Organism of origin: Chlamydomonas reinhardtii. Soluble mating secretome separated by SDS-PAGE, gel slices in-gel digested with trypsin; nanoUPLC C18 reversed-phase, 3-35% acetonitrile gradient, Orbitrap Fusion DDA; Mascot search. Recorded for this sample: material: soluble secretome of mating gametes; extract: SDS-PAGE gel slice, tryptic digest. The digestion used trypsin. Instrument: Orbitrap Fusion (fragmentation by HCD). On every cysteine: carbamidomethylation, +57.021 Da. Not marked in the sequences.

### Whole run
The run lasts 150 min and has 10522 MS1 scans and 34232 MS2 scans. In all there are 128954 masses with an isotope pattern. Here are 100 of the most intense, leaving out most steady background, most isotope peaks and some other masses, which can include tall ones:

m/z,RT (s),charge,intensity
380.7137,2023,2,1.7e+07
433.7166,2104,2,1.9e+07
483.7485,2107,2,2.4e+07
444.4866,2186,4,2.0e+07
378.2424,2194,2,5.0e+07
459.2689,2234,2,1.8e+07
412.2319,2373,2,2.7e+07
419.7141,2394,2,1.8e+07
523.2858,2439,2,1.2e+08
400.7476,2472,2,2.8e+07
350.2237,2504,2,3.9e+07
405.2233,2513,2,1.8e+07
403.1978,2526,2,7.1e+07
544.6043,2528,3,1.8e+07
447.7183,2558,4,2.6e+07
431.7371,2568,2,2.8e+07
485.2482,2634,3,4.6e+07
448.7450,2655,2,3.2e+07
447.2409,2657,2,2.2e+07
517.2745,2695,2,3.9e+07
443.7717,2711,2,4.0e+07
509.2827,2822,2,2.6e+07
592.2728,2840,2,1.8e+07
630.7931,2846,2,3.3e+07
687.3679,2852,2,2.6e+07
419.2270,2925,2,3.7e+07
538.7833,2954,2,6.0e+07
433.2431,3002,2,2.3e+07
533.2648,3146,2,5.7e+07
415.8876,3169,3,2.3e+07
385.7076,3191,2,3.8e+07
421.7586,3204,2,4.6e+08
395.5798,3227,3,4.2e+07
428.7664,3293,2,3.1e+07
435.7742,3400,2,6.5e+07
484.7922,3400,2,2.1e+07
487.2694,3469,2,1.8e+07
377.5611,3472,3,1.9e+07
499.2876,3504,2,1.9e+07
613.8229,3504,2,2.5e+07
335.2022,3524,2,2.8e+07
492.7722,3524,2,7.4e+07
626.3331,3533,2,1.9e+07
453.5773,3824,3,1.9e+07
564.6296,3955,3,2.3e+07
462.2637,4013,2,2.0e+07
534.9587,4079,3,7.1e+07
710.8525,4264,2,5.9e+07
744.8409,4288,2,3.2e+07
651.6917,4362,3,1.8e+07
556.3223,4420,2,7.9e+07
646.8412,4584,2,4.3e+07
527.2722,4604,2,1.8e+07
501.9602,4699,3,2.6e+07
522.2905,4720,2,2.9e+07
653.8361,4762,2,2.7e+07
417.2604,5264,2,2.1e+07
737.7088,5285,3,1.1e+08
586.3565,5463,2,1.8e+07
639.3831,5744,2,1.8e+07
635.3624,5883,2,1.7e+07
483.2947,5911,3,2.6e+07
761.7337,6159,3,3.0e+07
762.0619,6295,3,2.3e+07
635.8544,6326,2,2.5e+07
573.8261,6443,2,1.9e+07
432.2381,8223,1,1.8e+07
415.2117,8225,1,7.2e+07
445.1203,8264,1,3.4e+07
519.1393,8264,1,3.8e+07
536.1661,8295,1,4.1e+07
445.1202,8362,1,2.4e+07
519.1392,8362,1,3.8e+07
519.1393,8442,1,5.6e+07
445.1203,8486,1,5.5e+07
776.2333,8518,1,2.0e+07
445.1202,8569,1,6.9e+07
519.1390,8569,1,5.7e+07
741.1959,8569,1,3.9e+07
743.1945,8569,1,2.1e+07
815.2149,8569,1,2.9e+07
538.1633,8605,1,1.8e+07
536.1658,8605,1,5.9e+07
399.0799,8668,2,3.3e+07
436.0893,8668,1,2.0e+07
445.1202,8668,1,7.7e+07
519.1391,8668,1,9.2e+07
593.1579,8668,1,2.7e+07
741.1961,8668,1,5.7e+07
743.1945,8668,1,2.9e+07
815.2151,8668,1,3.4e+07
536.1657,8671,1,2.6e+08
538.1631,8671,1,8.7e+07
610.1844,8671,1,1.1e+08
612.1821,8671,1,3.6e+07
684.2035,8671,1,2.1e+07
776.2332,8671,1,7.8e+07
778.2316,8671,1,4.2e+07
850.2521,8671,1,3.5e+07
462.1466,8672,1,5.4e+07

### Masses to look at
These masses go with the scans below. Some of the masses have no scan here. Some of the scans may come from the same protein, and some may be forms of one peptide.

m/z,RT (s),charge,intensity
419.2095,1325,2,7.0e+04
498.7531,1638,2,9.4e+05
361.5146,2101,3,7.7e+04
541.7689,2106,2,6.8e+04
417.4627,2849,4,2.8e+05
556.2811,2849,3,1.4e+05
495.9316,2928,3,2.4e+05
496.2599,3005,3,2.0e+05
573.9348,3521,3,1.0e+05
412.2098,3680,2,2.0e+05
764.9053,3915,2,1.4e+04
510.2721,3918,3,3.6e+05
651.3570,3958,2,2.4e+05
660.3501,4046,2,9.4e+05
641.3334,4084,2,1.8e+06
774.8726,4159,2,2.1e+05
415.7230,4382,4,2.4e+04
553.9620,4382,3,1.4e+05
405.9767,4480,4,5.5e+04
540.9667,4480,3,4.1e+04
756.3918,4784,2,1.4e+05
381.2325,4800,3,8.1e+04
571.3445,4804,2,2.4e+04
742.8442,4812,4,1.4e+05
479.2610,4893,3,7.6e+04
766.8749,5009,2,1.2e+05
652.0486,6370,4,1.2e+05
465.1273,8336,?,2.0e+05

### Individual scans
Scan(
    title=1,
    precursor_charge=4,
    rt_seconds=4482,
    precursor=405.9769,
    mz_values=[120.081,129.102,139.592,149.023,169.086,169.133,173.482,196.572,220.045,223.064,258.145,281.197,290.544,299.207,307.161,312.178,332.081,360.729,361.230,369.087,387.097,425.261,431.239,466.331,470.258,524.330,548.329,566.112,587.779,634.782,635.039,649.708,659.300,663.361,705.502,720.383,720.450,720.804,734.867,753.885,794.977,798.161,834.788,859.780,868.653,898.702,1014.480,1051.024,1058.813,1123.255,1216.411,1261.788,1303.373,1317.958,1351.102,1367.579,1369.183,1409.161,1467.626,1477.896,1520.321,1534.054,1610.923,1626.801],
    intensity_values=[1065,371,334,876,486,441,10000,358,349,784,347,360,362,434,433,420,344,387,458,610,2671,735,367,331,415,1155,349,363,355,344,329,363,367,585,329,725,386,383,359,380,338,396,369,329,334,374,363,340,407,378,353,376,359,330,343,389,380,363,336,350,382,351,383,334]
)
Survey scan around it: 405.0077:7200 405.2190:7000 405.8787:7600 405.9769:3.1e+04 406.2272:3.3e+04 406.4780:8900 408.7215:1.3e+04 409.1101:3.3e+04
Assigned peaks: y2 +HR 312.18, y3 +L 425.26, y4 +V 524.33, y6 +PV 720.45, y6++ 360.73, b3 +GKL 299.21, b3-H2O 281.20, imm F 120.08
Possible peptides:
1. GKLPDFNEPVVLHR (confidence 0.90)

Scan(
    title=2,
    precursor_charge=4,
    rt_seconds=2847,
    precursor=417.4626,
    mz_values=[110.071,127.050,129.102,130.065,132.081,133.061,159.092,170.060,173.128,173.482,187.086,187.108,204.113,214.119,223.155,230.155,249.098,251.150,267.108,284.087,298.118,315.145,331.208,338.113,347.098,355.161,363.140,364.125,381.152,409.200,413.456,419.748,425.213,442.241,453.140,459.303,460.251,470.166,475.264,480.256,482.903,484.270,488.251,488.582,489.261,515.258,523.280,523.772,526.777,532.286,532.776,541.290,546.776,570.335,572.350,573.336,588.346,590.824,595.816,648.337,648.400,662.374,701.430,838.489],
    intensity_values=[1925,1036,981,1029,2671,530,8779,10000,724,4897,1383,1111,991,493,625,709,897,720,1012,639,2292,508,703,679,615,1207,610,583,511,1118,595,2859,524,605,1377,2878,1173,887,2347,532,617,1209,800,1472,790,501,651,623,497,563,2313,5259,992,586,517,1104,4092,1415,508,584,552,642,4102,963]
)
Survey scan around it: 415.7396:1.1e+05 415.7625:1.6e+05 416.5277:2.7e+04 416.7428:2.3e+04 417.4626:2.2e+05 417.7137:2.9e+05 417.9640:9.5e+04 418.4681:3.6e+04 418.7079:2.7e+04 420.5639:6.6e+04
Assigned peaks: y4 459.30, y4++ 230.16, y5 +E 588.35, y6 +L 701.43, y7 +H 838.49, y7++ 419.75, y8++ +E 484.27, y9++ +N 541.29, y10++ +V 590.82, y11++ +D 648.34, b2 +WQ 315.15, y1-H2O 129.10, y5-H2O 570.34, y8-H2O++ 475.26, y9-H2O++ 532.29, y9-NH3++ 532.78, b2-NH3 298.12, b4-NH3 470.17, VN internal 214.12, HL-CO internal 223.16, EH-H2O internal 249.10, HL internal 251.15, EH internal 267.11, NEH-H2O internal 363.14, NEH internal 381.15, EGVR internal 442.24, imm H 110.07, imm W 159.09
Possible peptides:
1. WQGDVNEHLEGVRK (confidence 0.99)

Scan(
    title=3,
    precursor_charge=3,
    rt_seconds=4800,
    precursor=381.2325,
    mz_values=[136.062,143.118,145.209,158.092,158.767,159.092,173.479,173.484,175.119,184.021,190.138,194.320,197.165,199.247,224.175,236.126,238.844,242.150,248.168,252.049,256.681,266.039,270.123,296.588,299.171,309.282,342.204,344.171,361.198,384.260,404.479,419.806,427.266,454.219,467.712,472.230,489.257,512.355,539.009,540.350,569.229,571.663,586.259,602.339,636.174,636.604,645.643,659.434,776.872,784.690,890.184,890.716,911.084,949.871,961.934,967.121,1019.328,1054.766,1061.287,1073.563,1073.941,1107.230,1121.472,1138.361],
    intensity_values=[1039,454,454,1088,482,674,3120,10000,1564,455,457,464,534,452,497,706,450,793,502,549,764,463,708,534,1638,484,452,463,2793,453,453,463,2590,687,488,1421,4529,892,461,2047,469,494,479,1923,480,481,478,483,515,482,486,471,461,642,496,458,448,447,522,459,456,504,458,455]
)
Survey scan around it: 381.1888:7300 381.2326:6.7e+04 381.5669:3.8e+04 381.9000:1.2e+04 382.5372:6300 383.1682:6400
Assigned peaks: y1 +R 175.12, y2 +W 361.20, y3 +Q 489.26, y4 +L 602.34, b4 427.27, b5 +I 540.35, y1-NH3 158.09, y2-NH3 344.17, y3-NH3 472.23, b2-H2O 224.18, a5 512.36, LQG internal 299.17, imm W 159.09
Possible peptides:
1. KLQGILQWR (confidence 0.99)

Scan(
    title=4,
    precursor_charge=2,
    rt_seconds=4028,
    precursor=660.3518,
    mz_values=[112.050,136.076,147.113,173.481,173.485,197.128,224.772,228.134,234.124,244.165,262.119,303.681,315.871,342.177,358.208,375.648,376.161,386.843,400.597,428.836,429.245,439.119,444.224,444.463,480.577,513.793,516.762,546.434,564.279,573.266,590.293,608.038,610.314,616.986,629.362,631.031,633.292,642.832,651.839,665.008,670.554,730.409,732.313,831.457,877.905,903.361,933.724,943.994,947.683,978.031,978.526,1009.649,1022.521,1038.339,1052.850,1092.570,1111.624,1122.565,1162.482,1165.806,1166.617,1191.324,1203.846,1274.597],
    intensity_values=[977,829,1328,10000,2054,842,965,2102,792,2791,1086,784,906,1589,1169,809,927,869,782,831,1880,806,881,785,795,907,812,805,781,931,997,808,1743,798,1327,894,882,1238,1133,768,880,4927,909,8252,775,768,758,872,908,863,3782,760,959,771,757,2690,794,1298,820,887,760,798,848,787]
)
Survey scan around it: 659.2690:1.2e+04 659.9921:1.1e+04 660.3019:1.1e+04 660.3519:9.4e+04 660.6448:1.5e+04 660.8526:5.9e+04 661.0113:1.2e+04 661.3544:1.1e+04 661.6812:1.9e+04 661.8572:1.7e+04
Assigned peaks: y1 +K 147.11, y2 +P 244.17, y3 +N 358.21, y4 +A 429.25, y6 +TV 629.36, y7 +T 730.41, y8 +T 831.46, y9 +F 978.53, y10 +N 1092.57, b3 +GGI 228.13, b4 +N 342.18, b6 +FT 590.29, b6-NH3 573.27, precursor-NH3++ 651.84
Possible peptides:
1. GGINFTTTVANPK (confidence 0.99)

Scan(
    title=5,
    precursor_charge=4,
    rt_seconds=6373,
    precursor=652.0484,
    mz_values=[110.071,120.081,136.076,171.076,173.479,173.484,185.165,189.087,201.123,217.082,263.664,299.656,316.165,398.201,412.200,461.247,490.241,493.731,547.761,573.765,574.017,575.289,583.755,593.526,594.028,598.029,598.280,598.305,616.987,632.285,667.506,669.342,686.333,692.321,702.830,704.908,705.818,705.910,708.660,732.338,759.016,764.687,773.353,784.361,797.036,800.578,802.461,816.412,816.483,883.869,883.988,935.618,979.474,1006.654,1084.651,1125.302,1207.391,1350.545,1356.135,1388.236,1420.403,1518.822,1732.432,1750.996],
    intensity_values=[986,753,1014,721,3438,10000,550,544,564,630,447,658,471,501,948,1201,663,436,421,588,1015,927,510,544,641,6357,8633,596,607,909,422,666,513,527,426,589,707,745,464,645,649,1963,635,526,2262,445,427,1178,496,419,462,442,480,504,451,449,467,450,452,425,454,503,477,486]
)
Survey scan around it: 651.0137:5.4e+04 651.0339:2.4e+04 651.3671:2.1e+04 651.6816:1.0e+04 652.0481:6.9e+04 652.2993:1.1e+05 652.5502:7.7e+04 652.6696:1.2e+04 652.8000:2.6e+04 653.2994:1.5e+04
Assigned peaks: y5 461.25, y6 +H 598.31, y6++ 299.66, y7 +A 669.34, y8 +F 816.41, y9 +Y 979.47, y9++ 490.24, y17+++ 708.66, y18+++ +A 732.34, y19+++ +P 764.69, y19++++ 573.77, y20+++ +P 797.04, y20++++ 598.03, b2 +TD 217.08, a2 189.09, PAF internal 316.17, PPAFIC internal 686.33, imm H 110.07, imm F 120.08, imm Y 136.08, y19++++ iso1 574.02, y20++++ iso1 598.28
Possible peptides:
1. TDPPAFICHYYNFYFAHTAGGR (confidence 0.90)

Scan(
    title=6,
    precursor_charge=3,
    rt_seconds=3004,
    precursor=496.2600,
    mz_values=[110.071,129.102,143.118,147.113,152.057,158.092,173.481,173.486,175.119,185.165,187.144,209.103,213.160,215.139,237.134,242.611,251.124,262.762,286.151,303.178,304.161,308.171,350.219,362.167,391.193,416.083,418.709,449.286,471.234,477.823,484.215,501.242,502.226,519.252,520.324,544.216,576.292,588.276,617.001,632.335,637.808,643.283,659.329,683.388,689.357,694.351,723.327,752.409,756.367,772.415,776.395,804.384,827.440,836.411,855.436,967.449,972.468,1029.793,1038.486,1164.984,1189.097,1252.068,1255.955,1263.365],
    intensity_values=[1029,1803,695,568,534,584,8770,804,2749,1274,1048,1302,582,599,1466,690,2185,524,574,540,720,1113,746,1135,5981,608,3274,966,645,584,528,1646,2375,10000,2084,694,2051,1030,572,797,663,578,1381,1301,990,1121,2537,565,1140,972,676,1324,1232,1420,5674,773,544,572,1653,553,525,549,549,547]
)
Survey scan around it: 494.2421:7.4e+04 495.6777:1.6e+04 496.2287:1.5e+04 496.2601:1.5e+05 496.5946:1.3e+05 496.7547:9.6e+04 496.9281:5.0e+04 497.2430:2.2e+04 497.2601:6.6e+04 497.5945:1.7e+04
Assigned peaks: y1 +R 175.12, y2 +E 304.16, y3 +S 391.19, y4 +Q 519.25, y5 +I 632.34, y6 +G 689.36, y7 +N[+0.9840] 804.38, y8 +Y 967.45, y9 +A 1038.49, y10++ +H 588.28, y11++ +V 637.81, y12++ +L 694.35, b2 +VL 213.16, b4 +VH 449.29, b5 +A 520.32, b6 +Y 683.39, b8 +N[+0.9840]G 855.44, y1-NH3 158.09, y2-H2O 286.15, y4-H2O 501.24, y4-NH3 502.23, y4-H2O++ 251.12, a2 185.17, a8 827.44, HA internal 209.10, VH internal 237.13, VHA internal 308.17, LVH internal 350.22, VHAY internal 471.23, imm H 110.07
Possible peptides:
1. VLVHAYN[+0.9840]GIQSER (confidence 0.99)

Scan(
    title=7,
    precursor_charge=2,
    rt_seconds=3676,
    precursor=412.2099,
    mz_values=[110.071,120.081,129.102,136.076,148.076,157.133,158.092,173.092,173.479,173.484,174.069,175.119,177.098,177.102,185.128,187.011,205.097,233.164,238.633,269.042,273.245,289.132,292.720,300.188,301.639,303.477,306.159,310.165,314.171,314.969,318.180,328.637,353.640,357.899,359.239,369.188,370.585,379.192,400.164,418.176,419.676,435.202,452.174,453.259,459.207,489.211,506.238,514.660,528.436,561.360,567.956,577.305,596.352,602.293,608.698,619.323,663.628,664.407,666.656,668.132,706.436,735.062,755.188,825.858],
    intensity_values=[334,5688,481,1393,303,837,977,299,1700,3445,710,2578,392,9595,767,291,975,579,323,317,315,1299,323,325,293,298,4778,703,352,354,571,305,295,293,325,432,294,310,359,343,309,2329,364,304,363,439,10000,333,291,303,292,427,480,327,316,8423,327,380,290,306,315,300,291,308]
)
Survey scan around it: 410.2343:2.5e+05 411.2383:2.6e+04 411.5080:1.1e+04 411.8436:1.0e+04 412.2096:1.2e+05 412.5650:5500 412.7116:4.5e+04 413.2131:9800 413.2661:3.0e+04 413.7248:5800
Assigned peaks: y1 +R 175.12, y2 +M 306.16, y3 +E 435.20, y4 +A 506.24, y5 +I 619.32, y5++ 310.17, b2 +GF 205.10, b3 +I 318.18, y1-NH3 158.09, y2-NH3 289.13, y3-NH3 418.18, y4-NH3 489.21, y5-NH3 602.29, a2 177.10, IA-CO internal 157.13, IA internal 185.13, IAE internal 314.17, imm F 120.08
Possible peptides:
1. GFIAEMR (confidence 0.99)

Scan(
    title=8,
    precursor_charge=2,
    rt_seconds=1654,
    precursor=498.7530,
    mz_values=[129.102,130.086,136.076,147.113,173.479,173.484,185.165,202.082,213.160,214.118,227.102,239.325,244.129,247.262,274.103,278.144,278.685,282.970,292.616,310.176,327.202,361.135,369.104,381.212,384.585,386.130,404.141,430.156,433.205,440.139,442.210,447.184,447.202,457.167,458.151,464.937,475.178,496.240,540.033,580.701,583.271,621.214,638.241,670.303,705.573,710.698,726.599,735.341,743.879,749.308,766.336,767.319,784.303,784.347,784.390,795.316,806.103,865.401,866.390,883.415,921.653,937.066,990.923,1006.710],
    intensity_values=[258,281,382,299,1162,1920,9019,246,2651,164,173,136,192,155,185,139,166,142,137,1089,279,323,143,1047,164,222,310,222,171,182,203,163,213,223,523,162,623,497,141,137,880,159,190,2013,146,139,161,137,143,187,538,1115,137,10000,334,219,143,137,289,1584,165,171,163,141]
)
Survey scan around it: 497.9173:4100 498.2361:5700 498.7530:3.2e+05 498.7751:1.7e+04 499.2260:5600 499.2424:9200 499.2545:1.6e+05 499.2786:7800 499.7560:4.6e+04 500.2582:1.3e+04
Assigned peaks: y1 +K 147.11, y2 +Y 310.18, y3 +A 381.21, y4 +D 496.24, y5 +S 583.27, y6 +S 670.30, y7 +N 784.35, y8 +V 883.42, y8++ 442.21, b2 +LV 213.16, b3 +N 327.20, y1-H2O 129.10, y1-NH3 130.09, y7-H2O 766.34, y7-NH3 767.32, y8-H2O 865.40, y8-NH3 866.39, y8-H2O++ 433.21, a2 185.17, NS internal 202.08, VN internal 214.12, SDA internal 274.10, SSDA internal 361.14, NSSD internal 404.14, imm Y 136.08
Possible peptides:
1. LVNSSDAYK (confidence 0.99)

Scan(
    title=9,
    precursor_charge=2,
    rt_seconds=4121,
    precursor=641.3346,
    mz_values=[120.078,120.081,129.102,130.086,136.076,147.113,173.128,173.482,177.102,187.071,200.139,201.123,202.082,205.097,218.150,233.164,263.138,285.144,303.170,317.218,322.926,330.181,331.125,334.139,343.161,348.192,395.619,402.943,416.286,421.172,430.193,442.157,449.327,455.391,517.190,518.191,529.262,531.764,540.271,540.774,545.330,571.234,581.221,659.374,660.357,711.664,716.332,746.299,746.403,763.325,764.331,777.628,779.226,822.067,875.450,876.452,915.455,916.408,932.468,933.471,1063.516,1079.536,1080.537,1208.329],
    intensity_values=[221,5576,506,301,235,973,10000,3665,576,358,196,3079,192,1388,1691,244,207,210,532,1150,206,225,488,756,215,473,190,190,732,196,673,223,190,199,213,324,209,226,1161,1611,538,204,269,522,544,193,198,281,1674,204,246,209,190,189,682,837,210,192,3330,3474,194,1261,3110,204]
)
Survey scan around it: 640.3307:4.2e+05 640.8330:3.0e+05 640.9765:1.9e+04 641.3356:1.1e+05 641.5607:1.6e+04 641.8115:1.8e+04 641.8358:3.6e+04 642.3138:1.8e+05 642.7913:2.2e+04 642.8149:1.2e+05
Assigned peaks: -
Possible peptides: no confident match
A peptide near this m/z would explain some peaks: SLFGESNEVVAK, charge 2, m/z 640.33; its peaks: y1 147.11, b2 201.12, y2 218.15, y3 317.22, b3 348.19, y4 416.29, y5 545.33, y6 659.37, y7 746.40, y8 875.45, y9 932.47, y10 1079.54

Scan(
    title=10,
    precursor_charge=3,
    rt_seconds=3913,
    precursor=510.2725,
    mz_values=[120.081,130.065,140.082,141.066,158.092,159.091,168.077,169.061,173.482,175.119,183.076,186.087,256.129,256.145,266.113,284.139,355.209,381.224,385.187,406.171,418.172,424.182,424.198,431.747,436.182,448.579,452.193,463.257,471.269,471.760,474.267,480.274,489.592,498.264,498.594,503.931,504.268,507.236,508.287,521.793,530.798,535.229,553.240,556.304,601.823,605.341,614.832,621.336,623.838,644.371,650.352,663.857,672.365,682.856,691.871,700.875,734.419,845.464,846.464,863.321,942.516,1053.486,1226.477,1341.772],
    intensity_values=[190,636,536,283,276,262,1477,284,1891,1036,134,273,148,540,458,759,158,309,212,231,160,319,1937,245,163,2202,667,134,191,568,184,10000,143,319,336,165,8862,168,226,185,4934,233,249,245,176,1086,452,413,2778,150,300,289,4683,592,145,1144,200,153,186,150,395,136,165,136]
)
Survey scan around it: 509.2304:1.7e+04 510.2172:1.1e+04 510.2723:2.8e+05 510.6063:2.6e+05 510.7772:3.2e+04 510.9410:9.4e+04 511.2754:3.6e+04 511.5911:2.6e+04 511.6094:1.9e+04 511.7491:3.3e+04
Assigned peaks: y1 +R 175.12, y4 +GYL 508.29, y5 +P 605.34, y6++ +R 381.22, y7++ +T 431.75, y8++ +P 480.27, y9++ +T 530.80, y10++ +W 623.84, y11++ +P 672.37, y11+++ 448.58, y12++ +G 700.88, b2 +QG 186.09, y7-NH3 845.46, y8-NH3 942.52, y8-H2O++ 471.27, y8-NH3++ 471.76, y9-H2O++ 521.79, y10-H2O++ 614.83, y11-NH3++ 663.86, y12-H2O++ 691.87, b2-H2O 168.08, b2-NH3 169.06, b3-NH3 266.11, b4-NH3 452.19, b5-NH3 553.24, a2 158.09, precursor-H2O+++ 504.27, PW-CO internal 256.15, PW internal 284.14, PTR internal 355.21, PWT internal 385.19, imm W 159.09
Possible peptides:
1. QGPWTPTRPGYLR (confidence 0.99)

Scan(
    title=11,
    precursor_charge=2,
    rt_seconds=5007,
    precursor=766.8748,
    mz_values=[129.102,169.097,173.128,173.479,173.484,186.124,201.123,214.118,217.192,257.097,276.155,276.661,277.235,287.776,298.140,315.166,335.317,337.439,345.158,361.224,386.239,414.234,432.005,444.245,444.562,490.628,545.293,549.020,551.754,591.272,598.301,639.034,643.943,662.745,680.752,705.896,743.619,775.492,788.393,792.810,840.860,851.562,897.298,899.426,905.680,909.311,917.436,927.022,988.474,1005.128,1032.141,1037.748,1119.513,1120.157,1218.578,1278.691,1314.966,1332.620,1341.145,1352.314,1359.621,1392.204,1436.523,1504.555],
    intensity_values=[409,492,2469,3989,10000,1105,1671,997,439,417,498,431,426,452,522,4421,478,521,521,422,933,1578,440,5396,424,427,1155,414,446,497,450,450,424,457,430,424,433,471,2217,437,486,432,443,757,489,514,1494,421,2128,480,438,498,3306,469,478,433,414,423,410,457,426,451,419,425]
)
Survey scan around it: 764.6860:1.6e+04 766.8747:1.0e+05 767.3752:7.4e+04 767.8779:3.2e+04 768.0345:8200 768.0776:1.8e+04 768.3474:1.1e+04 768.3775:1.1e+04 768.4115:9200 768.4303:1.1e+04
Assigned peaks: y2 +EK 276.16, y4 +PA 444.25, y5 +T 545.29, y7 +GW 788.39, y8 +E 917.44, y10 +MA 1119.51, y11 +V 1218.58, y12 +N 1332.62, b2 +SI 201.12, b3 +N 315.17, b4 +V 414.23, y1-H2O 129.10, y8-H2O 899.43, b3-NH3 298.14, b6-H2O 598.30, a2 173.13, a4 386.24, PA internal 169.10, NV-CO internal 186.12, NV internal 214.12, NVM internal 345.16
Possible peptides:
1. SINVMAEGWTPAEK (confidence 0.99)

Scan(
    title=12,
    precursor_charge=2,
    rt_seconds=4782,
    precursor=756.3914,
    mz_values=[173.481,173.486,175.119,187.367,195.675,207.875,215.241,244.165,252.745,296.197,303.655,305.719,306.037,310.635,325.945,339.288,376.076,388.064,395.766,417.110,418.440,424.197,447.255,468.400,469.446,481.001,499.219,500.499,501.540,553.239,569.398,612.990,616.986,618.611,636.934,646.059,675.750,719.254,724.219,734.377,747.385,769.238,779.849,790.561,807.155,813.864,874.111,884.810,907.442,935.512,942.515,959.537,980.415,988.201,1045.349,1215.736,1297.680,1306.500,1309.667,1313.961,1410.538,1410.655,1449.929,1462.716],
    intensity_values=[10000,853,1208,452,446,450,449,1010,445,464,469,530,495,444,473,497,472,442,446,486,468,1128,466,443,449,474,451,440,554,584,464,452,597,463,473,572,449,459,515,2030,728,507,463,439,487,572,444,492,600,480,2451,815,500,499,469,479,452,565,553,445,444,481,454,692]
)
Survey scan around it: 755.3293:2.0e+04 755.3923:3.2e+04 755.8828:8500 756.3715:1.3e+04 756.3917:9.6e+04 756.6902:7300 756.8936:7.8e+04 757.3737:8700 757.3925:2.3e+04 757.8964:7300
Assigned peaks: y1 +R 175.12, y8 959.54, b5 553.24, b8 +PTR 907.44, y8-NH3 942.52, precursor-H2O++ 747.39
Possible peptides:
1. [-17.0265]-QGPWTPTRPGYLR (confidence 0.90)

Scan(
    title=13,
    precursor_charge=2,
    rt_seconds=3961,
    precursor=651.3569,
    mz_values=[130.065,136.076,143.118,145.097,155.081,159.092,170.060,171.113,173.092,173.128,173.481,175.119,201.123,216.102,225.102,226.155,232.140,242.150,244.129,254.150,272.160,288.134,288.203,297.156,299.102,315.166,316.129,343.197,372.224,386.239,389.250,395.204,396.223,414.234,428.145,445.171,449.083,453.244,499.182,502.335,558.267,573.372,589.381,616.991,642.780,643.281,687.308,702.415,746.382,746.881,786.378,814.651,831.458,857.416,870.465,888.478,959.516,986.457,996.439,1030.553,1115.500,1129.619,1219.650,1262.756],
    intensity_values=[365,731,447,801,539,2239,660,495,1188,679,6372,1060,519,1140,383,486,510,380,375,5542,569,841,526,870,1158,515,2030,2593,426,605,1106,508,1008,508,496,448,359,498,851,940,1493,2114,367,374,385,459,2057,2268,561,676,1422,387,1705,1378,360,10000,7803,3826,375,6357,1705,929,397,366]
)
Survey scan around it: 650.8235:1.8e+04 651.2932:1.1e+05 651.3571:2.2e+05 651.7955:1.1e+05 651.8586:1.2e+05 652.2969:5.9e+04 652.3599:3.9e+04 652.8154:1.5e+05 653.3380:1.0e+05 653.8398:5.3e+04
Assigned peaks: y1 +R 175.12, y2 +I 288.20, y3 +T 389.25, y4 +L 502.34, y5 +A 573.37, y6 +E 702.42, y7 +E 831.46, y8 +G 888.48, y9 +A 959.52, y10 +A 1030.55, y11 +V 1129.62, b2 +AT 173.09, b3 +V 272.16, b4 +A 343.20, b5 +A 414.23, y3-NH3 372.22, y8-H2O 870.47, b2-H2O 155.08, b3-H2O 254.15, b5-H2O 396.22, b6-H2O 453.24, a2 145.10, a5 386.24, VA-CO internal 143.12, VA internal 171.11, TV-CO internal 173.13, TV internal 201.12, VAA internal 242.15
Possible peptides:
1. ATVAAGEEALTIR (confidence 0.99)

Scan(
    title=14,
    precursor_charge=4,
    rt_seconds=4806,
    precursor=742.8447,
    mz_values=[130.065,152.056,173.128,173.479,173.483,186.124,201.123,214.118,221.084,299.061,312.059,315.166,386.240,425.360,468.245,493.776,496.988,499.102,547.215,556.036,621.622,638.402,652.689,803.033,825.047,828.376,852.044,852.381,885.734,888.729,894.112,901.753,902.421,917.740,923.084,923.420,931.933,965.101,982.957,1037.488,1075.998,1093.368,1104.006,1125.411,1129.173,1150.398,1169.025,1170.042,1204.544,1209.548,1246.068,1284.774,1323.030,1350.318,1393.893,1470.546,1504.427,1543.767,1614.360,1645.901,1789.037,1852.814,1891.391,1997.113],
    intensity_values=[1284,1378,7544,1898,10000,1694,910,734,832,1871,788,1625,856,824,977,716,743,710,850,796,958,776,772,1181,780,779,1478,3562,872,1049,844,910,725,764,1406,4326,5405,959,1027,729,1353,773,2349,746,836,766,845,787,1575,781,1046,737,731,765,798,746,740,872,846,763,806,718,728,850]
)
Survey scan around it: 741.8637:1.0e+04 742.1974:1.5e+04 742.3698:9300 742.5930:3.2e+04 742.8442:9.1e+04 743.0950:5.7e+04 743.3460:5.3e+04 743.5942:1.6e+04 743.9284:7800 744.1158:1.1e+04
Assigned peaks: y4 468.25, y16++ 931.93, y16+++ 621.62, y19++ +GWT 1104.01, y21+++ +AE 803.03, y22+++ +M[+15.9949] 852.04, y24+++ +NV 923.08, b2 +SI 201.12, b3 +N 315.17, y16-NH3++ 923.42, a2 173.13, y22+++ iso1 852.38
Possible peptides:
1. SINVM[+15.9949]AEGWTPAEKEHCLAETESSFK at M+1 (confidence 0.55)

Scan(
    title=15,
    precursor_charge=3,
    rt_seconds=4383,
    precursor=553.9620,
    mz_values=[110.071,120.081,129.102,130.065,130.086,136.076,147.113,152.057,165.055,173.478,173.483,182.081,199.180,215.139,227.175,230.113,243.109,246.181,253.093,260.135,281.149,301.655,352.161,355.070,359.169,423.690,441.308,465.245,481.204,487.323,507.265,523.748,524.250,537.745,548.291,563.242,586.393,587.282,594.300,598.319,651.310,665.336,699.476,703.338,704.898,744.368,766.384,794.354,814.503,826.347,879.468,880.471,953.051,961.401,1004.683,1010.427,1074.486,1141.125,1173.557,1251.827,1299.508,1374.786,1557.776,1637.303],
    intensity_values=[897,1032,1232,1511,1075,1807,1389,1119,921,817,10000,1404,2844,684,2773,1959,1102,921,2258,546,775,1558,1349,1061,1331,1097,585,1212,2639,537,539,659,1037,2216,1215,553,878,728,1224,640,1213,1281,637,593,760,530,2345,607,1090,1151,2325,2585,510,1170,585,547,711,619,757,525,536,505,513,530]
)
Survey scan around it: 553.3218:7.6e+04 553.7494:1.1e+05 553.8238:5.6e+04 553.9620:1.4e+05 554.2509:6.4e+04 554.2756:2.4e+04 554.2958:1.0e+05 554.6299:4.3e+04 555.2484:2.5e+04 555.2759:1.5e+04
Assigned peaks: y1 +K 147.11, y2 +V 246.18, y4 +QI 487.32, y5 +V 586.39, y6 +I 699.48, y7 +D 814.50, y10++ +HDE 598.32, b2 +DH 253.09, b3 +V 352.16, b4 +L 465.25, b5++ +H 301.66, b6++ +D 359.17, b7++ +E 423.69, b8 +D 961.40, b8++ 481.20, b9 +I 1074.49, b9++ 537.75, b10 +V 1173.56, b10++ 587.28, b11++ +Q 651.31, y1-H2O 129.10, y1-NH3 130.09, precursor-NH3+++ 548.29, imm H 110.07
Possible peptides:
1. DHVLHDEDIVQIVK (confidence 0.99)
Likely interfering peptide: IILTASGGAFR, charge 2, m/z 553.32; its peaks: b2 227.18, b4 441.31, y5 507.27, y6 594.30, y7 665.34, y8 766.38, y9 879.47

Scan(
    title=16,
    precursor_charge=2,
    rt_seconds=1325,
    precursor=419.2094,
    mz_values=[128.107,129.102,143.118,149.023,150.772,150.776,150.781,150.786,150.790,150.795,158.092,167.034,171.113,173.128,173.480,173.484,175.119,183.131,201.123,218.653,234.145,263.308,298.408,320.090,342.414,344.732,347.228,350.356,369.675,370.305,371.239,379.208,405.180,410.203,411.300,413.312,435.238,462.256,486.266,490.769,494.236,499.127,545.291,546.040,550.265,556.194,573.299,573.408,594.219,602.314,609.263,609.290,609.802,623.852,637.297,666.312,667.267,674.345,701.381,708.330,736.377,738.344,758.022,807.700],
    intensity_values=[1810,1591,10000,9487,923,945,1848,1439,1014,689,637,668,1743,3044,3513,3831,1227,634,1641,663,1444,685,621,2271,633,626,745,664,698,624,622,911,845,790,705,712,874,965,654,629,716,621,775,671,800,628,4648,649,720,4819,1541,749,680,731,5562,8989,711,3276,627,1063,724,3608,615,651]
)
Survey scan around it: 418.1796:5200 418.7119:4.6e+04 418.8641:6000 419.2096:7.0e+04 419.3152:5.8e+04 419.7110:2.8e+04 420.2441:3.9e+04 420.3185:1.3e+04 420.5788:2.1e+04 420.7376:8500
Assigned peaks: y1 +R 175.12, y3 +M[+15.9949]L 435.24, y4 +D 550.27, y5 +S 637.30, y6 +T 738.34, y6++ 369.68, b2 +VT 201.12, y1-NH3 158.09, y3-CH4SO 371.24, y4-CH4SO 486.27, y5-CH4SO 573.30, y6-CH4SO 674.35, a2 173.13, precursor-H2O++ 410.20
Possible peptides:
1. VTSDM[+15.9949]LR (confidence 0.99)

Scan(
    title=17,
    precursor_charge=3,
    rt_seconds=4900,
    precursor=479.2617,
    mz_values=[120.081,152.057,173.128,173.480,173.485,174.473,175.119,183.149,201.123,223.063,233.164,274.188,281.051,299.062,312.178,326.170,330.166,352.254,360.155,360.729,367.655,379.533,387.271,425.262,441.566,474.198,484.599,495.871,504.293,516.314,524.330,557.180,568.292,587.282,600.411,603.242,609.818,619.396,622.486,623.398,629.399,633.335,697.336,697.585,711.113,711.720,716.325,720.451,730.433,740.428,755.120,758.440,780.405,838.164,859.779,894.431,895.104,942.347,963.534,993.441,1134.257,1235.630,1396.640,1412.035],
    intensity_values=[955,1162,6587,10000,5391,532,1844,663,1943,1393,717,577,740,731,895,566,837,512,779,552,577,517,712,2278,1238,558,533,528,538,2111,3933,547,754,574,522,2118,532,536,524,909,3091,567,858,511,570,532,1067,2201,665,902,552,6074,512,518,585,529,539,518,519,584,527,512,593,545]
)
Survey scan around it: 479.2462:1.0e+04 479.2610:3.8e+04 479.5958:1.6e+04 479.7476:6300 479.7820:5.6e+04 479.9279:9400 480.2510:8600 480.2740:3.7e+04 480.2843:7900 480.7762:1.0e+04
Against scan 1, this peptide measures about 185.12 Da lighter. The peaks in common include scan 1's y2, y3, y4, y6 and y6++.
Assigned peaks: y1 +R 175.12, y2 +H 312.18, y3 +L 425.26, y4 +V 524.33, y5 +V 623.40, y6 +P 720.45, y6++ 360.73, y8 +NE 963.53, y11+++ +PDF 441.57, b3 +LPD 326.17, b5 +FN 587.28, b6 +E 716.33, b8-H2O 894.43, a2 183.15, PDF internal 360.16, PDFN internal 474.20, PDFNE internal 603.24, imm F 120.08
Possible peptides:
1. LPDFNEPVVLHR (confidence 0.99)

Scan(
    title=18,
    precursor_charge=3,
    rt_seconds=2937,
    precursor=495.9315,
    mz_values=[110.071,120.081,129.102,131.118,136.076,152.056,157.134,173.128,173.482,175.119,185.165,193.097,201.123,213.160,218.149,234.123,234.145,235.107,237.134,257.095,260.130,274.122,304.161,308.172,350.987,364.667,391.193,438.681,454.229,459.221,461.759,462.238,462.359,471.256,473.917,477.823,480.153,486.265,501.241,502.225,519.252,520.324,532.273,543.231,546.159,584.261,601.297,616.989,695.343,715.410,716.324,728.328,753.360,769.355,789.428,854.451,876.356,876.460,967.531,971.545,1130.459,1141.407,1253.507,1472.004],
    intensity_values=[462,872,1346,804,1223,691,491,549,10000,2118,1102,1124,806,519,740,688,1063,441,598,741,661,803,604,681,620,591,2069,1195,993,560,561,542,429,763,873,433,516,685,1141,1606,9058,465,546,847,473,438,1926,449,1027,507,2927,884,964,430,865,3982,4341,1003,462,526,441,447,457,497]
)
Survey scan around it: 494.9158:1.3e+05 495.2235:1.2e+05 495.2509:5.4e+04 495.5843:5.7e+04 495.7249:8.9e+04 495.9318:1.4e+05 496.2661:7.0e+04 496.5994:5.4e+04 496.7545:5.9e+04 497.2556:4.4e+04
Compared with scan 6, the neutral mass is about 0.99 Da lighter. The peaks in common include scan 6's b2, b5, y1, y2, y3 and y4. Moved by the same mass: that scan's b8 to 854.45.
Assigned peaks: y1 +R 175.12, y2 +E 304.16, y3 +S 391.19, y4 +Q 519.25, y4++ 260.13, b2 +VL 213.16, b5 +VHA 520.32, b8 +YNG 854.45, b9 +I 967.53, y4-H2O 501.24, y4-NH3 502.23, a2 185.17, VHA internal 308.17, imm H 110.07, imm Y 136.08
Possible peptides:
1. VLVHAYNGIQSER (confidence 0.99)
Likely interfering peptide: ICDFGYSK, charge 2, m/z 495.22; its peaks: y2 234.15, b2 274.12, y4 454.23, y5 601.30, y6 716.32, y7 876.36

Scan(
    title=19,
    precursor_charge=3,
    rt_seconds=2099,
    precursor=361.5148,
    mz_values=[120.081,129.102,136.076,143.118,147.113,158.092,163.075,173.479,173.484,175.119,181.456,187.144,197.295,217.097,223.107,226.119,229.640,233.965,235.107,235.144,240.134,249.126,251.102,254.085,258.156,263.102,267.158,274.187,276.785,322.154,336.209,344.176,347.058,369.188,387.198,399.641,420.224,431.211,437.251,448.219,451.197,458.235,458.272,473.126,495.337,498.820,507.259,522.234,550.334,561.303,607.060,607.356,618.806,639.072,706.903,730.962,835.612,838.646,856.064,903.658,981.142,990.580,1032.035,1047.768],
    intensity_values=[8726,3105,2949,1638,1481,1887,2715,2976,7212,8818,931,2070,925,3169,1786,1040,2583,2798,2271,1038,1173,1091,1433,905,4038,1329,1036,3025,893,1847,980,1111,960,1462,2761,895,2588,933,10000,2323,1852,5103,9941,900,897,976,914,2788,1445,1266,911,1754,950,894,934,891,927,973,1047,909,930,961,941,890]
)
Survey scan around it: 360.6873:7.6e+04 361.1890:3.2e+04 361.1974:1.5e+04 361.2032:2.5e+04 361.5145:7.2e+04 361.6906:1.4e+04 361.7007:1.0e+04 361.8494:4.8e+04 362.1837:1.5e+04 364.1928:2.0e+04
Assigned peaks: y1 +R 175.12, y2 +M[+15.9949] 322.15, y3 +E 451.20, y4 +A 522.23, b4 448.22, b5 +I 561.30, y1-NH3 158.09, y2-CH4SO 258.16, y3-CH4SO 387.20, y3-H2O++ 217.10, y4-CH4SO 458.24, b2-H2O 226.12, a4 420.22, imm F 120.08
Possible peptides:
1. DKGFIAEM[+15.9949]R (confidence 0.99)

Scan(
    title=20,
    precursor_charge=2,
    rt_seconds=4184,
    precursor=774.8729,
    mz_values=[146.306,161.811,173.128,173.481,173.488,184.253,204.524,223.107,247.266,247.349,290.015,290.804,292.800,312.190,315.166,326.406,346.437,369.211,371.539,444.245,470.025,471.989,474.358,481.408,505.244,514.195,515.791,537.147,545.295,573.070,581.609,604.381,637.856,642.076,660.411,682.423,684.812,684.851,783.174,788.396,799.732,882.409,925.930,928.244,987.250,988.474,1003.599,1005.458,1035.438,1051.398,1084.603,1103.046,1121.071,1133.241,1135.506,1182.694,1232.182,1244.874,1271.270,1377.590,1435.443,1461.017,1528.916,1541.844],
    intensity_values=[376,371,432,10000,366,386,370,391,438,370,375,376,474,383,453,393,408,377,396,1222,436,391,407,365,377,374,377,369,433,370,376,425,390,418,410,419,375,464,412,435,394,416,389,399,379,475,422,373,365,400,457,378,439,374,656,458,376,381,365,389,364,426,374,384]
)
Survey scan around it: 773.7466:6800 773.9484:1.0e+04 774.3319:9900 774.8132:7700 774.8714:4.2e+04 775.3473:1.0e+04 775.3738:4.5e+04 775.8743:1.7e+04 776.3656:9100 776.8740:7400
Against scan 11, this peptide measures about 16.00 Da heavier. Recurring here: scan 11's b3, y4, y5 and y7. Shifted by that mass: that scan's y10 to 1135.51.
Assigned peaks: y4 444.25, y5 +T 545.30, y7 +GW 788.40, y9 +AE 988.47, y10 +M[+15.9949] 1135.51, b3 +SIN 315.17, a2 173.13
Possible peptides:
1. SINVM[+15.9949]AEGWTPAEK (confidence 0.90)

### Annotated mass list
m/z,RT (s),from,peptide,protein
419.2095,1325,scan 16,VTSDM[+15.9949]LR,Autolysin (P31178)
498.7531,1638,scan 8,LVNSSDAYK,heme oxygenase (biliverdin-producing) (A0A2K3D9D4)
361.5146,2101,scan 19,DKGFIAEM[+15.9949]R,heme oxygenase (biliverdin-producing) (A0A2K3D9D4)
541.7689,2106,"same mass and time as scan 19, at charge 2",DKGFIAEM[+15.9949]R,heme oxygenase (biliverdin-producing) (A0A2K3D9D4)
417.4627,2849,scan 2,WQGDVNEHLEGVRK,heme oxygenase (biliverdin-producing) (A0A2K3D9D4)
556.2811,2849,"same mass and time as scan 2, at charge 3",WQGDVNEHLEGVRK,heme oxygenase (biliverdin-producing) (A0A2K3D9D4)
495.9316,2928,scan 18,VLVHAYNGIQSER,Autolysin (P31178)
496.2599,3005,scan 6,VLVHAYN[+0.9840]GIQSER,Autolysin (P31178)
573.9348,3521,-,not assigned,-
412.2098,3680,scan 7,GFIAEMR,heme oxygenase (biliverdin-producing) (A0A2K3D9D4)
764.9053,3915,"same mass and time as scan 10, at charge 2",QGPWTPTRPGYLR,heme oxygenase (biliverdin-producing) (A0A2K3D9D4)
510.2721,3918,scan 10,QGPWTPTRPGYLR,heme oxygenase (biliverdin-producing) (A0A2K3D9D4)
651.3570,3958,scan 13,ATVAAGEEALTIR,Autolysin (P31178)
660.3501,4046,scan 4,GGINFTTTVANPK,DRG1p
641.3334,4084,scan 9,not assigned,-
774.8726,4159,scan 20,SINVM[+15.9949]AEGWTPAEK,heme oxygenase (biliverdin-producing) (A0A2K3D9D4)
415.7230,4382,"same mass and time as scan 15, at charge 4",DHVLHDEDIVQIVK,DRG1p
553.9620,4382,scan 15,DHVLHDEDIVQIVK,DRG1p
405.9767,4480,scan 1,GKLPDFNEPVVLHR,DRG1p
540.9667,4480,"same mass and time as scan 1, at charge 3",GKLPDFNEPVVLHR,DRG1p
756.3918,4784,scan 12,[-17.0265]-QGPWTPTRPGYLR,heme oxygenase (biliverdin-producing) (A0A2K3D9D4)
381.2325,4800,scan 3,KLQGILQWR,Autolysin (P31178)
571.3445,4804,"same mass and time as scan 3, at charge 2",KLQGILQWR,Autolysin (P31178)
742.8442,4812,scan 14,SINVM[+15.9949]AEGWTPAEKEHCLAETESSFK at M+1 (uncertain),"heme oxygenase (biliverdin-producing) (A0A2K3D9D4), if the peptide is right"
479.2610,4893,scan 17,LPDFNEPVVLHR,DRG1p
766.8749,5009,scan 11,SINVMAEGWTPAEK,heme oxygenase (biliverdin-producing) (A0A2K3D9D4)
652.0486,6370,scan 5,TDPPAFICHYYNFYFAHTAGGR,heme oxygenase (biliverdin-producing) (A0A2K3D9D4)
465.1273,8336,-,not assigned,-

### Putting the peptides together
- Scans 1, 4, 15 and 17: 4 peptides of DRG1m (DRG1p, A8HYH7). These scans cover residues 174-186, 287-300 and 340-353 of its 355 residues.
- Scans 2, 5, 7, 8, 10, 11, 12, 19 and 20: 7 peptides of heme oxygenase (biliverdin-producing) (CHLRE_10g423500v5, A0A2K3D9D4). These scans cover residues 54-62, 85-97, 112-120, 170-191 and 212-239 of its 263 residues. Scan 14 may belong here too.
- Scans 3, 6, 13, 16 and 18: 4 peptides of Autolysin (P31178). These scans cover residues 102-114, 221-227, 340-348 and 541-553 of its 638 residues.